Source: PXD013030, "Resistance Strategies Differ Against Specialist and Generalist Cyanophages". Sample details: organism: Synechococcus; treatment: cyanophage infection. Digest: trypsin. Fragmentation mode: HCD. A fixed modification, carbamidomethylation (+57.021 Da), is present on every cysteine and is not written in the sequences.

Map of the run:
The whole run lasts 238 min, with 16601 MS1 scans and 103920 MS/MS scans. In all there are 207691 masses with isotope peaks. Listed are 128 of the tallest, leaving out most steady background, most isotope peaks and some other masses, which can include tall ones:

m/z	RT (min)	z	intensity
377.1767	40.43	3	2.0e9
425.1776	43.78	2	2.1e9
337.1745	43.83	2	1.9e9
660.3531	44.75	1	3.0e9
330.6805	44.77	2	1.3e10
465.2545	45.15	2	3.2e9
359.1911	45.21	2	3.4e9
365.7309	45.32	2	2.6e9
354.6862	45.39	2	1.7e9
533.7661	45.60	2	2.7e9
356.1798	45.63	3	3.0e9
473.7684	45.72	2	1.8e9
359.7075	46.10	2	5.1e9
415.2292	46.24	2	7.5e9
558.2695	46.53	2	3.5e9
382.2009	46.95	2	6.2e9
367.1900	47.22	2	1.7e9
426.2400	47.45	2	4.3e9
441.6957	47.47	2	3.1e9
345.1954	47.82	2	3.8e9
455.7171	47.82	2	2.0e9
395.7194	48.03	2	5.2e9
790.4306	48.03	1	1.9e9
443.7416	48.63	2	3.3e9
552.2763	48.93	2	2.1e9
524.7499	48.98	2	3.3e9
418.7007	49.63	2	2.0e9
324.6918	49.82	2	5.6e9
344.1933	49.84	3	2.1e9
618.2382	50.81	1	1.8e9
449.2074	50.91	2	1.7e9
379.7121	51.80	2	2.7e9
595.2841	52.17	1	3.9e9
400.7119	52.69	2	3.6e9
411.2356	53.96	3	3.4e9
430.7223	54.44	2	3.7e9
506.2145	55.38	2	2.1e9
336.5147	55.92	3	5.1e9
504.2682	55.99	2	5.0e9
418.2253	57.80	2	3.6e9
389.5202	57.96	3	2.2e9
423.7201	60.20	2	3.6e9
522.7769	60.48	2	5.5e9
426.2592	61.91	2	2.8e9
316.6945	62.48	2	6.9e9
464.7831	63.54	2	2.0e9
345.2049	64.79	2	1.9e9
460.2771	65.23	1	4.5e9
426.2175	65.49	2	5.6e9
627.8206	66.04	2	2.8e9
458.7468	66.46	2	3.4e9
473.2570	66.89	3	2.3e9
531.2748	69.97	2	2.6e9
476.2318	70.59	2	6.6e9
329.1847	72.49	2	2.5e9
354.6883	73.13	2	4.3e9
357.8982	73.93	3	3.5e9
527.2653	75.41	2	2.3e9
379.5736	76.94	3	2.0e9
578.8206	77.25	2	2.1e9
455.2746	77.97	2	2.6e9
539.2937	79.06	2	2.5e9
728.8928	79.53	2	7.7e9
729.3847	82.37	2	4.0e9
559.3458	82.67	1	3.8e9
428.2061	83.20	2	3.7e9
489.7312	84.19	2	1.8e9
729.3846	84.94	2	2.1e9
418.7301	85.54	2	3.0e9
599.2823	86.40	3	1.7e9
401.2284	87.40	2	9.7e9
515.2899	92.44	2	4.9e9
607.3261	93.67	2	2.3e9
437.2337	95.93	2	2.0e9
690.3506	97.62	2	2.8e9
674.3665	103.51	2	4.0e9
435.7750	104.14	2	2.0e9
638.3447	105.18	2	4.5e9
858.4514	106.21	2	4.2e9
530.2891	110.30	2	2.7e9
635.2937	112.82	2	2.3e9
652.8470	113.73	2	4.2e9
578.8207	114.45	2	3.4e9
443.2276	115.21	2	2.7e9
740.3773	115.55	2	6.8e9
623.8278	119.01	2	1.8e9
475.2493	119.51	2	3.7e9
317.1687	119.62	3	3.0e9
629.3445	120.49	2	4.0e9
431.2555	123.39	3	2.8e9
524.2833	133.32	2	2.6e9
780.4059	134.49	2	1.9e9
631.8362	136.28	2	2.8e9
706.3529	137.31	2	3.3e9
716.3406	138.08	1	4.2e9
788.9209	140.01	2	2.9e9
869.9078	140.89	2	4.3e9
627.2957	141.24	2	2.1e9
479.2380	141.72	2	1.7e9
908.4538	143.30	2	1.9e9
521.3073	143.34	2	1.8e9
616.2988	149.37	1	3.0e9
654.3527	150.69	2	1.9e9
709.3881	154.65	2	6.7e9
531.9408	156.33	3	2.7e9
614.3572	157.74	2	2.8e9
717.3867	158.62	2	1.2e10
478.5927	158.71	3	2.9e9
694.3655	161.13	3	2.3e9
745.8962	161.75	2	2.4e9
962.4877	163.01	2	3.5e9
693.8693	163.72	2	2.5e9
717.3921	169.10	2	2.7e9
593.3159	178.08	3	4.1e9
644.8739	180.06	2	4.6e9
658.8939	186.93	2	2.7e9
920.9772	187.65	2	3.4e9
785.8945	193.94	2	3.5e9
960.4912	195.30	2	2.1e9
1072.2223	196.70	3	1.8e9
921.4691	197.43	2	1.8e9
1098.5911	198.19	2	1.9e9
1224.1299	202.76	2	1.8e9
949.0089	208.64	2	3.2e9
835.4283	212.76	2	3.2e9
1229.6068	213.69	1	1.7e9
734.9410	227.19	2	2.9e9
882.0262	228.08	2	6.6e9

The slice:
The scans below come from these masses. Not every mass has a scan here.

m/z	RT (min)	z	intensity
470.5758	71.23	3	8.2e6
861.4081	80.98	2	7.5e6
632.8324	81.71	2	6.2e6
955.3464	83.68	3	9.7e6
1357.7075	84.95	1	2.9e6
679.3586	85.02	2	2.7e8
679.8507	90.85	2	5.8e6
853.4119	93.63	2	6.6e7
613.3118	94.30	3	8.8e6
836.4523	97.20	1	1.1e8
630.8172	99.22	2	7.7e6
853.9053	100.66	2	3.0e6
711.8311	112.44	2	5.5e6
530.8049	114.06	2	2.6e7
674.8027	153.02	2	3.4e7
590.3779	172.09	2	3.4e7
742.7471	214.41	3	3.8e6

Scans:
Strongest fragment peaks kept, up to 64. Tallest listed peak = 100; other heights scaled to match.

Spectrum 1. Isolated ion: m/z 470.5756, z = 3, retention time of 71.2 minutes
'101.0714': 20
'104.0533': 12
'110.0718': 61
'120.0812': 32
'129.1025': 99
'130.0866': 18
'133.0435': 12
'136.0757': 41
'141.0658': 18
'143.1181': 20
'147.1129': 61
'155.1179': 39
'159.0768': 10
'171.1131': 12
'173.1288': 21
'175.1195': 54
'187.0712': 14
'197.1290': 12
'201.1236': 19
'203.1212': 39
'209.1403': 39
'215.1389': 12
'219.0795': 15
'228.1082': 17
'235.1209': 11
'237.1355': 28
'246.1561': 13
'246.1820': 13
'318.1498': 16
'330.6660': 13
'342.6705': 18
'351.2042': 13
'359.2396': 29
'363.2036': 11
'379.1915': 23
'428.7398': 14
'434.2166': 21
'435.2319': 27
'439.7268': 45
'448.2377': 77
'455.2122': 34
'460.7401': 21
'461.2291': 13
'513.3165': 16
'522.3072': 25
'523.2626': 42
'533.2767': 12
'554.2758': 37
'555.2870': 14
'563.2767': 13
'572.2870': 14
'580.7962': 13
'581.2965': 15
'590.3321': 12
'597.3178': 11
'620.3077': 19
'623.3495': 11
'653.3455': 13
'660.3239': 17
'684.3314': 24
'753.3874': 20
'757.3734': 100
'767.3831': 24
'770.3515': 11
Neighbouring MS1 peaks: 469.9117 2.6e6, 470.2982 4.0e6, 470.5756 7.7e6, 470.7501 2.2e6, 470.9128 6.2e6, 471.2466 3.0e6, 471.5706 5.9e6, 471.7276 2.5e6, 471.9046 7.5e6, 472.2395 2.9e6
Proposed sequence: HVAM(+15.99)VVPHSFNR
Confidence in the match: firm, 99%
Fragment ions: imm. M (104.0533), imm. H (110.0718), imm. F (120.0812), y1 (175.1195), a2 (209.1403), b4++ (228.1082), b2 (237.1355), int. VAM(+15.99) (318.1498), y5++ (330.6660), y6++ (379.1915), b8-H2O++ (435.2319), b4 (455.2122), y4 (523.2626), b5 (554.2758), b6 (653.3455), y5 (660.3239), y6 (757.3734)

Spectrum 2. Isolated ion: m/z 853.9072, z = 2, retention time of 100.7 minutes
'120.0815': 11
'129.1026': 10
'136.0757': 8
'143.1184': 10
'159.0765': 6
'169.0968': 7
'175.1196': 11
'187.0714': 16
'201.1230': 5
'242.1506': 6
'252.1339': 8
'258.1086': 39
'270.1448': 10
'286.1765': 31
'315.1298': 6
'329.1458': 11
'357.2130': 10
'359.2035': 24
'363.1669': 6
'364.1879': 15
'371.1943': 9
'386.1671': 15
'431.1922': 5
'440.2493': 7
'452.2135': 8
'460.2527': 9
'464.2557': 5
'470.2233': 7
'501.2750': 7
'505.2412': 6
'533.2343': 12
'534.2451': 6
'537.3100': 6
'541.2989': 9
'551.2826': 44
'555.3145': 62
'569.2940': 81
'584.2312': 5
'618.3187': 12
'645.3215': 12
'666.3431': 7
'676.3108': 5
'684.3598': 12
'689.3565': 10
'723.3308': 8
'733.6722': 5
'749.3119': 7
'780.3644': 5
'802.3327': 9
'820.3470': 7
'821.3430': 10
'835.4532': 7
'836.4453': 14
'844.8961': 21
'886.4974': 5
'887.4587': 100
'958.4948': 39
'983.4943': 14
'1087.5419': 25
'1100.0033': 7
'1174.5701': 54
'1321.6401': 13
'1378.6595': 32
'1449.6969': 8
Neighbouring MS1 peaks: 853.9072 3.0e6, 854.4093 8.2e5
Proposed sequence: N(+0.98)AAAGFSEAPTASATPSR
Confidence in the match: firm, 98%
Fragment ions: imm. F (120.0815), a2 (159.0765), int. AP (169.0968), y1 (175.1196), b2 (187.0714), int. APT-H2O (252.1339), b3 (258.1086), int. APT (270.1448), b4 (329.1458), y3 (359.2035), int. AGFS (363.1669), b5 (386.1671), y4 (460.2527), a6 (505.2412), b6 (533.2343), y6 (618.3187), y7 (689.3565), b8 (749.3119), b9-H2O (802.3327), b9 (820.3470), p-H2O++ (844.8961), y9 (887.4587), y10 (958.4948), y11 (1087.5419), y12 (1174.5701), y13 (1321.6401), y14 (1378.6595), y15 (1449.6969)

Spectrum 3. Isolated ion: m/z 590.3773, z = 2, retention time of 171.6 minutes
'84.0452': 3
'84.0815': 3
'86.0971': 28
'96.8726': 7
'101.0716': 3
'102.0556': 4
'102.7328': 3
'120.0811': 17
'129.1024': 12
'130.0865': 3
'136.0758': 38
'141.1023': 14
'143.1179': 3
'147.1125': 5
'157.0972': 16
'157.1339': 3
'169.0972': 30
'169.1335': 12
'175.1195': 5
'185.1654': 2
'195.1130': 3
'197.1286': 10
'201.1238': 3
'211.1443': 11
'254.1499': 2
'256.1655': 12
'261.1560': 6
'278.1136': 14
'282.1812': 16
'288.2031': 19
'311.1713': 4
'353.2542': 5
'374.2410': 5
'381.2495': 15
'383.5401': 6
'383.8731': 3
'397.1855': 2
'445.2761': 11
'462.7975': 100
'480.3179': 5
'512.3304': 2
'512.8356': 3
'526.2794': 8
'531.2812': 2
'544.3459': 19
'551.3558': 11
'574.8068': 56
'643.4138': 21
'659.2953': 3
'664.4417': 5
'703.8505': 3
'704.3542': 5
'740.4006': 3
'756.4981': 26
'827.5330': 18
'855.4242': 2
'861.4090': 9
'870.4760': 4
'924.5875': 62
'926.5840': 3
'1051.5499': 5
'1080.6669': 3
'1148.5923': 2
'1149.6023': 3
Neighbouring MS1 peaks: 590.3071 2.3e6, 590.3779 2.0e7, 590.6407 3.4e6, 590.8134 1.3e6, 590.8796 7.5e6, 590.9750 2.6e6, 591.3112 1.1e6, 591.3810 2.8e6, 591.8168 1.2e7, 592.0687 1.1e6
Proposed sequence: VGVPALVVALNK
Confidence in the match: firm, 99%
Fragment ions: imm. K-NH3 (84.0815), imm. L/I (86.0971), a2 (129.1024), y1-NH3 (130.0865), int. PA-CO (141.1023), y1 (147.1125), b2 (157.0972), int. PA (169.0972), int. VP-CO (169.1335), int. VP (197.1286), int. GVP (254.1499), b3 (256.1655), y2 (261.1560), int. PAL (282.1812), y3 (374.2410), int. VPAL (381.2495), y4 (445.2761), y9++ (462.7975), int. PALVV (480.3179), y10++ (512.3304), y10++ isotope (512.8356), y5 (544.3459), int. PALVVA (551.3558), y6 (643.4138), y7 (756.4981), y8 (827.5330), y9 (924.5875)

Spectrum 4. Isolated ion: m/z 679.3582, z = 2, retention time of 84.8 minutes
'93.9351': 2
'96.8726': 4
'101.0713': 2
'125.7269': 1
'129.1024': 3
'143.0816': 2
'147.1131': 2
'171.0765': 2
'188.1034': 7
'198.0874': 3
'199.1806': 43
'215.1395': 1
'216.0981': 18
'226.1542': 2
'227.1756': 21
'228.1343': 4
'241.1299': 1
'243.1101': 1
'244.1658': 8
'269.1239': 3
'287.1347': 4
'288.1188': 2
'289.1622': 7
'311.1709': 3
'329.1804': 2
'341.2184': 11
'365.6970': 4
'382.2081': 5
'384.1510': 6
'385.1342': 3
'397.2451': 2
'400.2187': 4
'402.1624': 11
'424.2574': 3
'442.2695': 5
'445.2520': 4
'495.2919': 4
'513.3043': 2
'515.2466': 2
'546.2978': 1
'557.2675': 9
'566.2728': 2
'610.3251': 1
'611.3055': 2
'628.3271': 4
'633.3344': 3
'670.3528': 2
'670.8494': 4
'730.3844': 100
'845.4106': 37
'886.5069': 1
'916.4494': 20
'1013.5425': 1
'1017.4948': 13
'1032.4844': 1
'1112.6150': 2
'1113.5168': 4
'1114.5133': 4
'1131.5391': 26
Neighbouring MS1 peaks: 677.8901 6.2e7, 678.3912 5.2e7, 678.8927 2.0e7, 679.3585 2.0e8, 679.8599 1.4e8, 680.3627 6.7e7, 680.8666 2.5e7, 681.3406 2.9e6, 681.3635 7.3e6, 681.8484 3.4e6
Proposed sequence: LINTADPSTGVGGR
Confidence in the match: firm, 99%
Fragment ions: int. NT-CO (188.1034), int. NT-H2O (198.0874), a2 (199.1806), int. NT (216.0981), b2 (227.1756), int. IN (228.1343), int. NTA-H2O (269.1239), int. NTA (287.1347), int. TAD (288.1188), y3 (289.1622), int. INT-H2O (311.1709), int. INT (329.1804), b3 (341.2184), y8++ (365.6970), int. INTA (400.2187), int. NTAD (402.1624), b4-H2O (424.2574), b4 (442.2695), y5 (445.2520), b5-H2O (495.2919), b5 (513.3043), y6 (546.2978), y12-H2O++ (557.2675), y12++ (566.2728), b6-H2O (610.3251), b6-NH3 (611.3055), b6 (628.3271), y7 (633.3344), p-H2O++ (670.3528), p-NH3++ (670.8494), y8 (730.3844), y9 (845.4106), y10 (916.4494), y11 (1017.4948), y12-NH3 (1114.5133), y12 (1131.5391)

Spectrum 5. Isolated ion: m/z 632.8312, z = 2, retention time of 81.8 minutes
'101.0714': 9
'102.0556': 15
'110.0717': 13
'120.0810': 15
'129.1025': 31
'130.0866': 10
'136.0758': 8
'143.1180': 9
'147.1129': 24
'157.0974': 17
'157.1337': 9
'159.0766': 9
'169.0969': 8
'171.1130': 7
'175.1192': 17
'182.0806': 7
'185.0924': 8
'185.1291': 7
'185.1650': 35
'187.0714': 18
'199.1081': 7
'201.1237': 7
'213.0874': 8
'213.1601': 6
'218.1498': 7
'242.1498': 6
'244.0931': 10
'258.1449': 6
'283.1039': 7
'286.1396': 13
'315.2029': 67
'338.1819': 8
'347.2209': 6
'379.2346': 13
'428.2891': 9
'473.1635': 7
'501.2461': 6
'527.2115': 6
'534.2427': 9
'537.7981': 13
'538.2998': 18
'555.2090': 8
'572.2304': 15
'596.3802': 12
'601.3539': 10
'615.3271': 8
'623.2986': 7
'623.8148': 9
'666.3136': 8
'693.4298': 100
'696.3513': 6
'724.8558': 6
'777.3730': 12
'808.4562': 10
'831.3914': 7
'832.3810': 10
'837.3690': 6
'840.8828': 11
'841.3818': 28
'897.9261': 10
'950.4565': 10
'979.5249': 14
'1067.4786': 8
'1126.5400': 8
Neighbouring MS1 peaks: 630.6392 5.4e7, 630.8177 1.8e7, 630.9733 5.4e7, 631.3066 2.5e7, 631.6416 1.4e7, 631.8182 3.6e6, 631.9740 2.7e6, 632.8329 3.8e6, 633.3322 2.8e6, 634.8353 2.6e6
Proposed sequence: VGEGNDPPALPAK
Confidence in the match: firm, 99%
Fragment ions: imm. E (102.0556), a2 (129.1025), y1-NH3 (130.0866), y1 (147.1129), b2 (157.0974), int. AL-CO (157.1337), int. GE-CO (159.0766), int. PA (169.0969), int. DP-CO (185.0924), int. AL (185.1291), int. GE (187.0714), y2-NH3 (201.1237), int. DP (213.0874), y2 (218.1498), int. GEG (244.0931), a3 (258.1449), b3 (286.1396), y3 (315.2029), y7++ (347.2209), int. PPAL (379.2346), y4 (428.2891), b6-NH3 (555.2090), b6 (572.2304), y6 (596.3802), y7 (693.4298), y8 (808.4562), b9 (837.3690), b10 (950.4565), y10 (979.5249)

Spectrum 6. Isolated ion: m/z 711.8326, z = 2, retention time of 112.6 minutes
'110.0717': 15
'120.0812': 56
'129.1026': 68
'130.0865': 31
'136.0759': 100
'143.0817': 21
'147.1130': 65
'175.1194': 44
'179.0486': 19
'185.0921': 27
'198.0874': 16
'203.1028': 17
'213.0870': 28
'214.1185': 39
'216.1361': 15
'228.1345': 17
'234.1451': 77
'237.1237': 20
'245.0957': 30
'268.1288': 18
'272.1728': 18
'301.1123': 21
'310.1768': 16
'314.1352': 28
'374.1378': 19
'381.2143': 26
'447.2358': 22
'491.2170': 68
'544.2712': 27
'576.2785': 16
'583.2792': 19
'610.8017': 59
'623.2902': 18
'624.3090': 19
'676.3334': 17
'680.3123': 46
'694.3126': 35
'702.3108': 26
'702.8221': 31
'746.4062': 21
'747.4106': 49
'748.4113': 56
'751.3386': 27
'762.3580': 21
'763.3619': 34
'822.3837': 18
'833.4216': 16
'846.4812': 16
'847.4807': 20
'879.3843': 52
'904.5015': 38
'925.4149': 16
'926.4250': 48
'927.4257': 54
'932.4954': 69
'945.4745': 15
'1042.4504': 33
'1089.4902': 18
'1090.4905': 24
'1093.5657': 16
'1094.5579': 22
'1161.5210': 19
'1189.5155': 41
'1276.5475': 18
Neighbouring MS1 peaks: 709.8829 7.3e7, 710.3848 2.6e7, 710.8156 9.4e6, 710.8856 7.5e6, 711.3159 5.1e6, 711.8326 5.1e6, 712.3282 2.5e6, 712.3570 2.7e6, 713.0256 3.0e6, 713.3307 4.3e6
Proposed sequence: SDLYREN(+0.98)YFSK
Confidence in the match: good, 95%
Fragment ions: imm. F (120.0812), y1-H2O (129.1026), y1-NH3 (130.0865), imm. Y (136.0759), y1 (147.1130), y2-H2O (216.1361), y2 (234.1451), y3 (381.2143), y4 (544.2712), y9++ (610.8017), p-H2O++ (702.8221), b7 (879.3843), y7-NH3 (927.4257), b8 (1042.4504), y8-H2O (1089.4902), y8-NH3 (1090.4905), a9 (1161.5210), b9 (1189.5155), b10 (1276.5475)

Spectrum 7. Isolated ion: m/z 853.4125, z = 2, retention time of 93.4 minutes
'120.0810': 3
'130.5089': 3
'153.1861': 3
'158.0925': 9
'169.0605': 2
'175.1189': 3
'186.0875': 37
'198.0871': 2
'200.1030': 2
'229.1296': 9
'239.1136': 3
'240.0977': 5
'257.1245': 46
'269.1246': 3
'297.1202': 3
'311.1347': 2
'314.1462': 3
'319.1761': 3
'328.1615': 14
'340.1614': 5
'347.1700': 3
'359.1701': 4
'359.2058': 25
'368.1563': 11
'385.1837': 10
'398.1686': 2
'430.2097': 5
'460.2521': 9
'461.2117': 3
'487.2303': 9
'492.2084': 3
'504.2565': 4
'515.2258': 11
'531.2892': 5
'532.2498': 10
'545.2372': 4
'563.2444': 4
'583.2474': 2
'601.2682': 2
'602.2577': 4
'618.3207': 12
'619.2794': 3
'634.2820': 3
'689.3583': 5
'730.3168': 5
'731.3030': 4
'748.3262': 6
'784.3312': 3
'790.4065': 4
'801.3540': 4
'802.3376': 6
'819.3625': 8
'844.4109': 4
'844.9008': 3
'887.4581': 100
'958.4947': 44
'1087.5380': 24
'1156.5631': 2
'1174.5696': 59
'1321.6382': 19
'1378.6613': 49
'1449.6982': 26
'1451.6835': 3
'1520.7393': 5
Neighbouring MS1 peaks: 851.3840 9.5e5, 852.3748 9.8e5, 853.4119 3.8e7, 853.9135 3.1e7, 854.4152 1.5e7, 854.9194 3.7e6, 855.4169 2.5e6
Against scan 2, the neutral mass is about 0.99 Da lighter. The peaks in common include scan 2's y7, y9, y10, y11, y12, y13, y14 and y15. Moved by the same mass: that scan's b2 to 186.0875, b3 to 257.1245, b4 to 328.1615, b5 to 385.1837, b6 to 532.2498.
Proposed sequence: NAAAGFSEAPTASATPSR
Confidence in the match: firm, 99%
Fragment ions: imm. F (120.0810), a2 (158.0925), b2-NH3 (169.0605), y1 (175.1189), b2 (186.0875), int. AAG (200.1030), a3 (229.1296), b3-H2O (239.1136), b3-NH3 (240.0977), b3 (257.1245), b4-NH3 (311.1347), b4 (328.1615), int. AAGF (347.1700), y3 (359.2058), b5-NH3 (368.1563), b5 (385.1837), y4 (460.2521), a6 (504.2565), b6-NH3 (515.2258), y5 (531.2892), b6 (532.2498), b7-H2O (601.2682), b7-NH3 (602.2577), y6 (618.3207), b7 (619.2794), y7 (689.3583), b8-H2O (730.3168), b8-NH3 (731.3030), b8 (748.3262), y8 (790.4065), b9-H2O (801.3540), b9-NH3 (802.3376), b9 (819.3625), p-H2O++ (844.4109), p-NH3++ (844.9008), y9 (887.4581), y10 (958.4947), y11 (1087.5380), y12-H2O (1156.5631), y12 (1174.5696), y13 (1321.6382), y14 (1378.6613), y15 (1449.6982), y16 (1520.7393)

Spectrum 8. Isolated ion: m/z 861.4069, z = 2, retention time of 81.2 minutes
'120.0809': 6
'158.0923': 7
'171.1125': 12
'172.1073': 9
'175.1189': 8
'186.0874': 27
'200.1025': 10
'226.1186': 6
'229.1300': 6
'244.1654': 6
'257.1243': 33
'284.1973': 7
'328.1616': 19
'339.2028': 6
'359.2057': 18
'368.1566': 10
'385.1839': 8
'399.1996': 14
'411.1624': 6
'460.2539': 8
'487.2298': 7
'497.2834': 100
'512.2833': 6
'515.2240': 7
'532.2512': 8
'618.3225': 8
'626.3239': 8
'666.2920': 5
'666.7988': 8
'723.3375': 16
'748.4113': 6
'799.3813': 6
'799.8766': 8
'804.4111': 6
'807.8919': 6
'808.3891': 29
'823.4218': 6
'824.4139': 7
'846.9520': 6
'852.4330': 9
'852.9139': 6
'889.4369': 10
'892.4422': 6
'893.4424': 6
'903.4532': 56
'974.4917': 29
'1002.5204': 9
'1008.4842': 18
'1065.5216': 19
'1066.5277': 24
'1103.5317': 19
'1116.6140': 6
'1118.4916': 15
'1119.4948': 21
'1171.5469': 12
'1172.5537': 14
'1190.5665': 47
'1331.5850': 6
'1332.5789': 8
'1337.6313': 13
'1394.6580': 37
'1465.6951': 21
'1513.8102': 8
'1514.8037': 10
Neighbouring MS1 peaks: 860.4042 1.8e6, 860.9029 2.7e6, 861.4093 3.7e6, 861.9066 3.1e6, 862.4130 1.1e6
Relative to scan 7, this peptide measures about 15.99 Da heavier. The peaks in common include that scan's b3, b4, b5, b6, y1, y3, y4 and y6. Moved by the same mass: scan 7's y9 to 903.4532, y10 to 974.4917, y11 to 1103.5317, y12 to 1190.5665, y13 to 1337.6313.
Proposed sequence: NAAAGFSEAP(+15.99)TASATPSR
Confidence in the match: fair, 70%
Alternatives: something else [speculative, 30%]
Fragment ions: imm. F (120.0809), a2 (158.0923), y1 (175.1189), b2 (186.0874), int. AAG (200.1025), a3 (229.1300), b3 (257.1243), b4 (328.1616), y3 (359.2057), b5-NH3 (368.1566), b5 (385.1839), y4 (460.2539), b6-NH3 (515.2240), b6 (532.2512), y6 (618.3225), y9 (903.4532), y10 (974.4917), y11 (1103.5317), y12-H2O (1172.5537), y12 (1190.5665), y13 (1337.6313), y14 (1394.6580), y15 (1465.6951)

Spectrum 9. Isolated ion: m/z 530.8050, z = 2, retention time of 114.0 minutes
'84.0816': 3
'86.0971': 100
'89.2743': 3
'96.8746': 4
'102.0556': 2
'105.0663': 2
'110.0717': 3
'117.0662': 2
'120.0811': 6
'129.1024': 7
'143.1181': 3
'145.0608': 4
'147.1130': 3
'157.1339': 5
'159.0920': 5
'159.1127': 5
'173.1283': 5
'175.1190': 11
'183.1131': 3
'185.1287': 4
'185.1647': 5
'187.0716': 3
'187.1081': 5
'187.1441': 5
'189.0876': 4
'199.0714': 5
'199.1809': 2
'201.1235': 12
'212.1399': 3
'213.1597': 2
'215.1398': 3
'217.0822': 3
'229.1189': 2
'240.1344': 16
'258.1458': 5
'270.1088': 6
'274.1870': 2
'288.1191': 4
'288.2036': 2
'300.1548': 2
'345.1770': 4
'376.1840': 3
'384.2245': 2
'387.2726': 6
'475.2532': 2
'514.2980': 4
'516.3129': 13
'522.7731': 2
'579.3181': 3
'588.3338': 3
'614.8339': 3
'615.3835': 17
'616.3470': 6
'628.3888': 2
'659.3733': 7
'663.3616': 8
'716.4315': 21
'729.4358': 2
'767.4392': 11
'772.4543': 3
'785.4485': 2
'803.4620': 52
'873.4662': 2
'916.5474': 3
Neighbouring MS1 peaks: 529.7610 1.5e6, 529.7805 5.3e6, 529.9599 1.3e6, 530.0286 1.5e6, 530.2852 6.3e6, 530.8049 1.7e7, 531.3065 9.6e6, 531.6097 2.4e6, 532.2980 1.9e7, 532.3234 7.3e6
Proposed sequence: GSISTVELVR
Confidence in the match: firm, 99%
Fragment ions: imm. L/I (86.0971), imm. E (102.0556), a2 (117.0662), b2 (145.0608), int. SI-CO (173.1283), y1 (175.1190), int. SI-H2O (183.1131), int. LV-CO (185.1647), int. ST (189.0876), int. SI (201.1235), int. LV (213.1597), int. VE (229.1189), b3-H2O (240.1344), b3 (258.1458), y2 (274.1870), b4 (345.1770), y3 (387.2726), y4 (516.3129), y5 (615.3835), y6 (716.4315), y7-H2O (785.4485), y7 (803.4620), y8 (916.5474)

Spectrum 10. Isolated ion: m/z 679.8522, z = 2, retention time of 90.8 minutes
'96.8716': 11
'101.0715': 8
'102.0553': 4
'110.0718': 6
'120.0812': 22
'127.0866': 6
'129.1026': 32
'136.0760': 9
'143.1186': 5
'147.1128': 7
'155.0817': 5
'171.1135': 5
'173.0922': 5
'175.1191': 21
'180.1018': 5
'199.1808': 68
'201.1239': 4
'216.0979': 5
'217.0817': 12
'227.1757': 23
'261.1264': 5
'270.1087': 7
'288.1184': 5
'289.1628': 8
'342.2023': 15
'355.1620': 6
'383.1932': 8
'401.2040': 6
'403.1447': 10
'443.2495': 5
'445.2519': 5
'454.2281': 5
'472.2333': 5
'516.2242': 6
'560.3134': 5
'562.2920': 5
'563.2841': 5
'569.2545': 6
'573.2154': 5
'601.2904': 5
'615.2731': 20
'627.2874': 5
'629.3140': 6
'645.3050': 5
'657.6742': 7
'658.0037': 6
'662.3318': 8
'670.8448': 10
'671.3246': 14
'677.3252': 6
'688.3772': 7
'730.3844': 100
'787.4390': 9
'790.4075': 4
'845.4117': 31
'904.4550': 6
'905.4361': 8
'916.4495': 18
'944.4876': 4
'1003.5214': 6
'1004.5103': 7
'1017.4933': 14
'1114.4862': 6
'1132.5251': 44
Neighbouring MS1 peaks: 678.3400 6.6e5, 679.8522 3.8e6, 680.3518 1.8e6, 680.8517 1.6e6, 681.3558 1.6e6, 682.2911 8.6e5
Relative to scan 4, this peptide measures about 0.99 Da heavier. The peaks in common include scan 4's b2, y3, y5, y8, y9, y10 and y11. Moved by the same mass: that scan's b3 to 342.2023, b4 to 443.2495, b6 to 629.3140, y12 to 1132.5251.
Proposed sequence: LIN(+0.98)TADPSTGVGGR
Confidence in the match: firm, 99%
Fragment ions: int. TA-H2O (155.0817), int. TA (173.0922), y1 (175.1191), a2 (199.1808), int. N(+0.98)T (217.0817), b2 (227.1757), int. N(+0.98)TA-H2O (270.1087), int. N(+0.98)TA (288.1184), y3 (289.1628), b3 (342.2023), int. IN(+0.98)TA (401.2040), int. N(+0.98)TAD (403.1447), b4 (443.2495), y5 (445.2519), b6 (629.3140), p-H2O++ (670.8448), y8 (730.3844), y9 (845.4117), y10 (916.4495), y11 (1017.4933), y12 (1132.5251)

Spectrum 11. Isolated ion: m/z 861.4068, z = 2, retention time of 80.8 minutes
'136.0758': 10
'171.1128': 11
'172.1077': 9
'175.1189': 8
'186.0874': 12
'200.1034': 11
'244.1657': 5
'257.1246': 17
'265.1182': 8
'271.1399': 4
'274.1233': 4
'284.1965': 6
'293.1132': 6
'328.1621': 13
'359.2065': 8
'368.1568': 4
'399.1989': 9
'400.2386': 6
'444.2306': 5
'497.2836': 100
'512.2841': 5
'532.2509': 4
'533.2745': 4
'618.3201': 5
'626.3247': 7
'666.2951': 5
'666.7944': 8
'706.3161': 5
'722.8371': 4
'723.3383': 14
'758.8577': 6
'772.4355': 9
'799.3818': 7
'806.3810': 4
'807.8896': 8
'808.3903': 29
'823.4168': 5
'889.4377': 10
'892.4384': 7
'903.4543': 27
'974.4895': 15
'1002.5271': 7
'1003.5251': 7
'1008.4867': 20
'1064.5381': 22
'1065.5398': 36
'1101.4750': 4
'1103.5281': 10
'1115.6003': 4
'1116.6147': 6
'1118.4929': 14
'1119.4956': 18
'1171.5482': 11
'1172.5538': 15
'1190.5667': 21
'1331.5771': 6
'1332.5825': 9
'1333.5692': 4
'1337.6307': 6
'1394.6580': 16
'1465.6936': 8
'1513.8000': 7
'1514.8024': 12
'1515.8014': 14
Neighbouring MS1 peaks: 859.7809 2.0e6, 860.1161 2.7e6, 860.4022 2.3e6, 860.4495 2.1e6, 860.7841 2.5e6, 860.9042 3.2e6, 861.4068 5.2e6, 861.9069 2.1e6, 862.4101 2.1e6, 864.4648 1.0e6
Relative to scan 7, this peptide measures about 15.99 Da heavier. Shared peaks include that scan's b2, b3, b4, b6, y1, y3 and y6. Shifted by that mass: scan 7's y9 to 903.4543, y10 to 974.4895, y11 to 1103.5281, y12 to 1190.5667, y13 to 1337.6307.
Proposed sequence: NAAAGFSEAP(+15.99)TASATPSR
Confidence in the match: fair, 70%
Alternatives: something else [speculative, 30%]
Fragment ions: y1 (175.1189), b2 (186.0874), int. AAG (200.1034), b3 (257.1246), int. AAAG (271.1399), b4 (328.1621), y3 (359.2065), b5-NH3 (368.1568), b6 (532.2509), y6 (618.3201), y9 (903.4543), y10 (974.4895), y11 (1103.5281), y12-H2O (1172.5538), y12 (1190.5667), y13 (1337.6307), y14 (1394.6580), y15 (1465.6936)

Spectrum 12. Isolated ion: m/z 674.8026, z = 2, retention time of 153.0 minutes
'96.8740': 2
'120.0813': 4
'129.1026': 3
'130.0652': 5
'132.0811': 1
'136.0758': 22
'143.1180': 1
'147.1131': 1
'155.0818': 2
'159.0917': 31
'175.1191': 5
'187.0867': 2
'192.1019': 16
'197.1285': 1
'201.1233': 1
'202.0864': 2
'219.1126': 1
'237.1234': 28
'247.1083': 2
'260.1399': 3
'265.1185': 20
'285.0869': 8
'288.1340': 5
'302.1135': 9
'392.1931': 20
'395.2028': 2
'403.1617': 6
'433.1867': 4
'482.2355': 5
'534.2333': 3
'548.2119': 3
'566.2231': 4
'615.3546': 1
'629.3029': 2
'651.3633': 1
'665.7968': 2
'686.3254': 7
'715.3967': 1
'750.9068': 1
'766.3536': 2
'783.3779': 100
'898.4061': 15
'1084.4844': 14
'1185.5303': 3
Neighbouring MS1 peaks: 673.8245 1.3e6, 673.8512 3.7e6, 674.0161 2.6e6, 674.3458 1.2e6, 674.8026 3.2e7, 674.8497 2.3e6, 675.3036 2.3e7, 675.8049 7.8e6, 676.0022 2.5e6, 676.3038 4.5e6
Proposed sequence: YTWDPGFSGYR
Confidence in the match: firm, 99%
Fragment ions: imm. F (120.0813), imm. Y (136.0758), int. PG (155.0818), imm. W (159.0917), y1 (175.1191), a2 (237.1234), b2-H2O (247.1083), int. TW-CO (260.1399), b2 (265.1185), int. TW (288.1340), int. WD (302.1135), y7++ (392.1931), y3 (395.2028), int. TWD (403.1617), b3-H2O (433.1867), y4 (482.2355), y9-NH3++ (534.2333), b4-H2O (548.2119), b4 (566.2231), y5 (629.3029), p-H2O++ (665.7968), y6 (686.3254), y7-NH3 (766.3536), y7 (783.3779), y8 (898.4061), y9 (1084.4844), y10 (1185.5303)

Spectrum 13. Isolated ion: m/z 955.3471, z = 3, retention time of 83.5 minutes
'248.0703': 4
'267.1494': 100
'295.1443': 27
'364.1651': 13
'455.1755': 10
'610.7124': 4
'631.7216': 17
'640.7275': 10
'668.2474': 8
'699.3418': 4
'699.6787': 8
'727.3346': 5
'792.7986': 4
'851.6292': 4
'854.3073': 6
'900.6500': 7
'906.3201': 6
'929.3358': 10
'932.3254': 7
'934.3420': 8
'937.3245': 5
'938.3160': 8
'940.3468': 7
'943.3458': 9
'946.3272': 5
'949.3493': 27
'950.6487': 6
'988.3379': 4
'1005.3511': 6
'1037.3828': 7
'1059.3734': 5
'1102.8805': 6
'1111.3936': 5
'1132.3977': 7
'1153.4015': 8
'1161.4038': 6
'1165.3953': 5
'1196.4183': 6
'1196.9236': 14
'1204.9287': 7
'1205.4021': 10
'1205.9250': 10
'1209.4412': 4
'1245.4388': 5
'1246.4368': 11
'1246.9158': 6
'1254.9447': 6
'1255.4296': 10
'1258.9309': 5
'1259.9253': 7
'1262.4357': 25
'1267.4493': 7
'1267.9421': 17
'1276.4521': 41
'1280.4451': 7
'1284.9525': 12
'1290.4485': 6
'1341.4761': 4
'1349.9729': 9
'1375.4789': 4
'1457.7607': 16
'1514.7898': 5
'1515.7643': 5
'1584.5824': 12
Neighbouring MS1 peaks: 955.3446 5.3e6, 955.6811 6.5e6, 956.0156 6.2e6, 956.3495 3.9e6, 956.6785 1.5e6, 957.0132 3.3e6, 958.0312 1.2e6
Proposed sequence: unidentified

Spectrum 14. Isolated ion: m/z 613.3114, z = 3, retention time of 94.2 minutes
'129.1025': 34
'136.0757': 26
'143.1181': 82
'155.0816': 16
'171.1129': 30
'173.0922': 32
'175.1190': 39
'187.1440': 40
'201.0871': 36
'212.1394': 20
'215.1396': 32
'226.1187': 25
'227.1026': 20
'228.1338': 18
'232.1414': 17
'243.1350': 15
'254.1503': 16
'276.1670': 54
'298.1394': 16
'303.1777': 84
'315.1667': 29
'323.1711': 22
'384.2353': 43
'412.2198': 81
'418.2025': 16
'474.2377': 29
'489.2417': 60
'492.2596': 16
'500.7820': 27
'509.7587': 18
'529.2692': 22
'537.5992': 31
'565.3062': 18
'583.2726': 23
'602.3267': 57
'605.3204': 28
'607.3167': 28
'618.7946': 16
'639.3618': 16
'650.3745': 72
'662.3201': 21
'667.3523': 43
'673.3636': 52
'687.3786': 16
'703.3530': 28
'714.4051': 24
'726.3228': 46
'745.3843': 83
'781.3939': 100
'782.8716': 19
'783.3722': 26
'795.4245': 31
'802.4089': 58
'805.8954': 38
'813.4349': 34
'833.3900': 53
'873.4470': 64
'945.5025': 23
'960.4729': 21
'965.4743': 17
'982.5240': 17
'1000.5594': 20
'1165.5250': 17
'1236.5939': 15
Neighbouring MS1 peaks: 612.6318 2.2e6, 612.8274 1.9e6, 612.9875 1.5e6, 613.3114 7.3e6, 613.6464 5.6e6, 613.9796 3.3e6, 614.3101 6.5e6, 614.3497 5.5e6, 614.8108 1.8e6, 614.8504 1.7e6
Proposed sequence: RLNPGENPSAEALADQR
Confidence in the match: firm, 99%
Fragment ions: y1 (175.1190), b4-H2O++ (232.1414), y2 (303.1777), b3 (384.2353), y3 (418.2025), b9-H2O++ (474.2377), y4 (489.2417), b10-H2O++ (509.7587), y10++ (529.2692), y5 (602.3267), b12++ (618.7946), a6 (639.3618), b6 (667.3523), y6 (673.3636), b7 (781.3939), y7 (802.4089), y8 (873.4470), y9 (960.4729), b9 (965.4743), b12 (1236.5939)

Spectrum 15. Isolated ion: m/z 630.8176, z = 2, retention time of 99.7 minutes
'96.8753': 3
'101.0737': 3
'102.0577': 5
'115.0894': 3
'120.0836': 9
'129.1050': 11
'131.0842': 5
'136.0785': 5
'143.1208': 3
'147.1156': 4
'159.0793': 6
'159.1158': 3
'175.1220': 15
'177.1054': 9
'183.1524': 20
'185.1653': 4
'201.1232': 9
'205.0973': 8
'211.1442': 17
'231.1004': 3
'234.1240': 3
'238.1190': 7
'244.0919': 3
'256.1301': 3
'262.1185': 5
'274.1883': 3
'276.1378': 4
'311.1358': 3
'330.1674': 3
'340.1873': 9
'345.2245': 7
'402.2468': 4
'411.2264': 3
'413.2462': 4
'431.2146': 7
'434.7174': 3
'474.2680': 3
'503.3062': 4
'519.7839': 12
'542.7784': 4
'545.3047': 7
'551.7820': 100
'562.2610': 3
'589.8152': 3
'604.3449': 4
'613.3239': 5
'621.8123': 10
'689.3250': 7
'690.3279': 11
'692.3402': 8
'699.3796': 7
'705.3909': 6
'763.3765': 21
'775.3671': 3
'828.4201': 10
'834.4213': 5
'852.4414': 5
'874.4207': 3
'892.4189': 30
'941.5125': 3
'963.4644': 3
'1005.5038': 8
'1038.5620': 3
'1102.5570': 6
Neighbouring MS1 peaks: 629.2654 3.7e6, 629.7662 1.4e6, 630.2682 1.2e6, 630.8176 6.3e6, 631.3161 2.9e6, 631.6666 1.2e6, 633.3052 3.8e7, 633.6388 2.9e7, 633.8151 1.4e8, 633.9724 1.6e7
Proposed sequence: GTPLEAM(+15.99)AEAVR
Confidence in the match: firm, 99%
Fragment ions: int. PL (211.1442), b3-H2O (238.1190), b3 (256.1301), y2 (274.1883), int. PLE (340.1873), y3 (345.2245), int. PLEA (411.2264), y4 (474.2680), y10-CH4SO++ (519.7839), y10-H2O++ (542.7784), y5 (545.3047), y10++ (551.7820), p-H2O++ (621.8123), y6 (692.3402), y7-CH4SO (699.3796), y7 (763.3765), y8-CH4SO (828.4201), y8 (892.4189), y9-CH4SO (941.5125), y9 (1005.5038), y10-CH4SO (1038.5620), y10 (1102.5570)

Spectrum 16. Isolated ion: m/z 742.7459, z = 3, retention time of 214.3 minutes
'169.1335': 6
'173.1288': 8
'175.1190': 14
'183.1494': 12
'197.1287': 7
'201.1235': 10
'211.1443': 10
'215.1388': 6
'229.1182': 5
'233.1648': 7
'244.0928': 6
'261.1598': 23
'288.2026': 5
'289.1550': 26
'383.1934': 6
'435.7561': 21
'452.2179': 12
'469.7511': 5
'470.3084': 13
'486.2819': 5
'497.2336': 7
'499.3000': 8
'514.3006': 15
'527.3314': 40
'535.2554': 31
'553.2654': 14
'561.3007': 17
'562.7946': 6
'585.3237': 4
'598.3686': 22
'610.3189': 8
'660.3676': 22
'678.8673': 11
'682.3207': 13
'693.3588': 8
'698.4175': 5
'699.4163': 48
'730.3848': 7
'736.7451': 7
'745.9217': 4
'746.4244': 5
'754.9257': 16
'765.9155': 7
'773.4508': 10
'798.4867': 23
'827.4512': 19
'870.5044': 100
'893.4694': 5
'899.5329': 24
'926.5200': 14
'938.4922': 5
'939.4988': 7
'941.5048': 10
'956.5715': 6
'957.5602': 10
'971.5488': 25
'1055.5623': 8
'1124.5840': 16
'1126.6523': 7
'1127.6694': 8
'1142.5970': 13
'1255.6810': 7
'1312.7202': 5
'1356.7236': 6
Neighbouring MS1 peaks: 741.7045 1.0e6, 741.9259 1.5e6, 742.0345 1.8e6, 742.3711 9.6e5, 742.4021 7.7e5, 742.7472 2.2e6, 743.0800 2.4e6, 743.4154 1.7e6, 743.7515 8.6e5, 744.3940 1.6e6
Proposed sequence: KIDIDLEVESLTPIVSIGER
Confidence in the match: firm, 99%
Fragment ions: y1 (175.1190), y8++ (435.7561), y9++ (486.2819), y5 (561.3007), b10-H2O++ (562.7946), b5 (585.3237), y6 (660.3676), b12++ (678.8673), p-H2O+++ (736.7451), y7 (773.4508), b7 (827.4512), y8 (870.5044), b8 (926.5200), y9 (971.5488), b9 (1055.5623), b10-H2O (1124.5840), b10 (1142.5970), b11 (1255.6810), b12 (1356.7236)

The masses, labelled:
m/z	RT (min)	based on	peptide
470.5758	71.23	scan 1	HVAM(+15.99)VVPHSFNR
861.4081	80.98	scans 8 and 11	NAAAGFSEAP(+15.99)TASATPSR (uncertain)
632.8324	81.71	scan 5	VGEGNDPPALPAK
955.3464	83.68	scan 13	unknown
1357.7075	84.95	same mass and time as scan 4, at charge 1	LINTADPSTGVGGR
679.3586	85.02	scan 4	LINTADPSTGVGGR
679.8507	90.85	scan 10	LIN(+0.98)TADPSTGVGGR
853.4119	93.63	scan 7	NAAAGFSEAPTASATPSR
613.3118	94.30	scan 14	RLNPGENPSAEALADQR
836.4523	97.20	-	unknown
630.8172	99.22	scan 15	GTPLEAM(+15.99)AEAVR
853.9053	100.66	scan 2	N(+0.98)AAAGFSEAPTASATPSR
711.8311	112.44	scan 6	SDLYREN(+0.98)YFSK
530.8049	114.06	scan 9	GSISTVELVR
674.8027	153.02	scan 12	YTWDPGFSGYR
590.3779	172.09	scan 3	VGVPALVVALNK
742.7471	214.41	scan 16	KIDIDLEVESLTPIVSIGER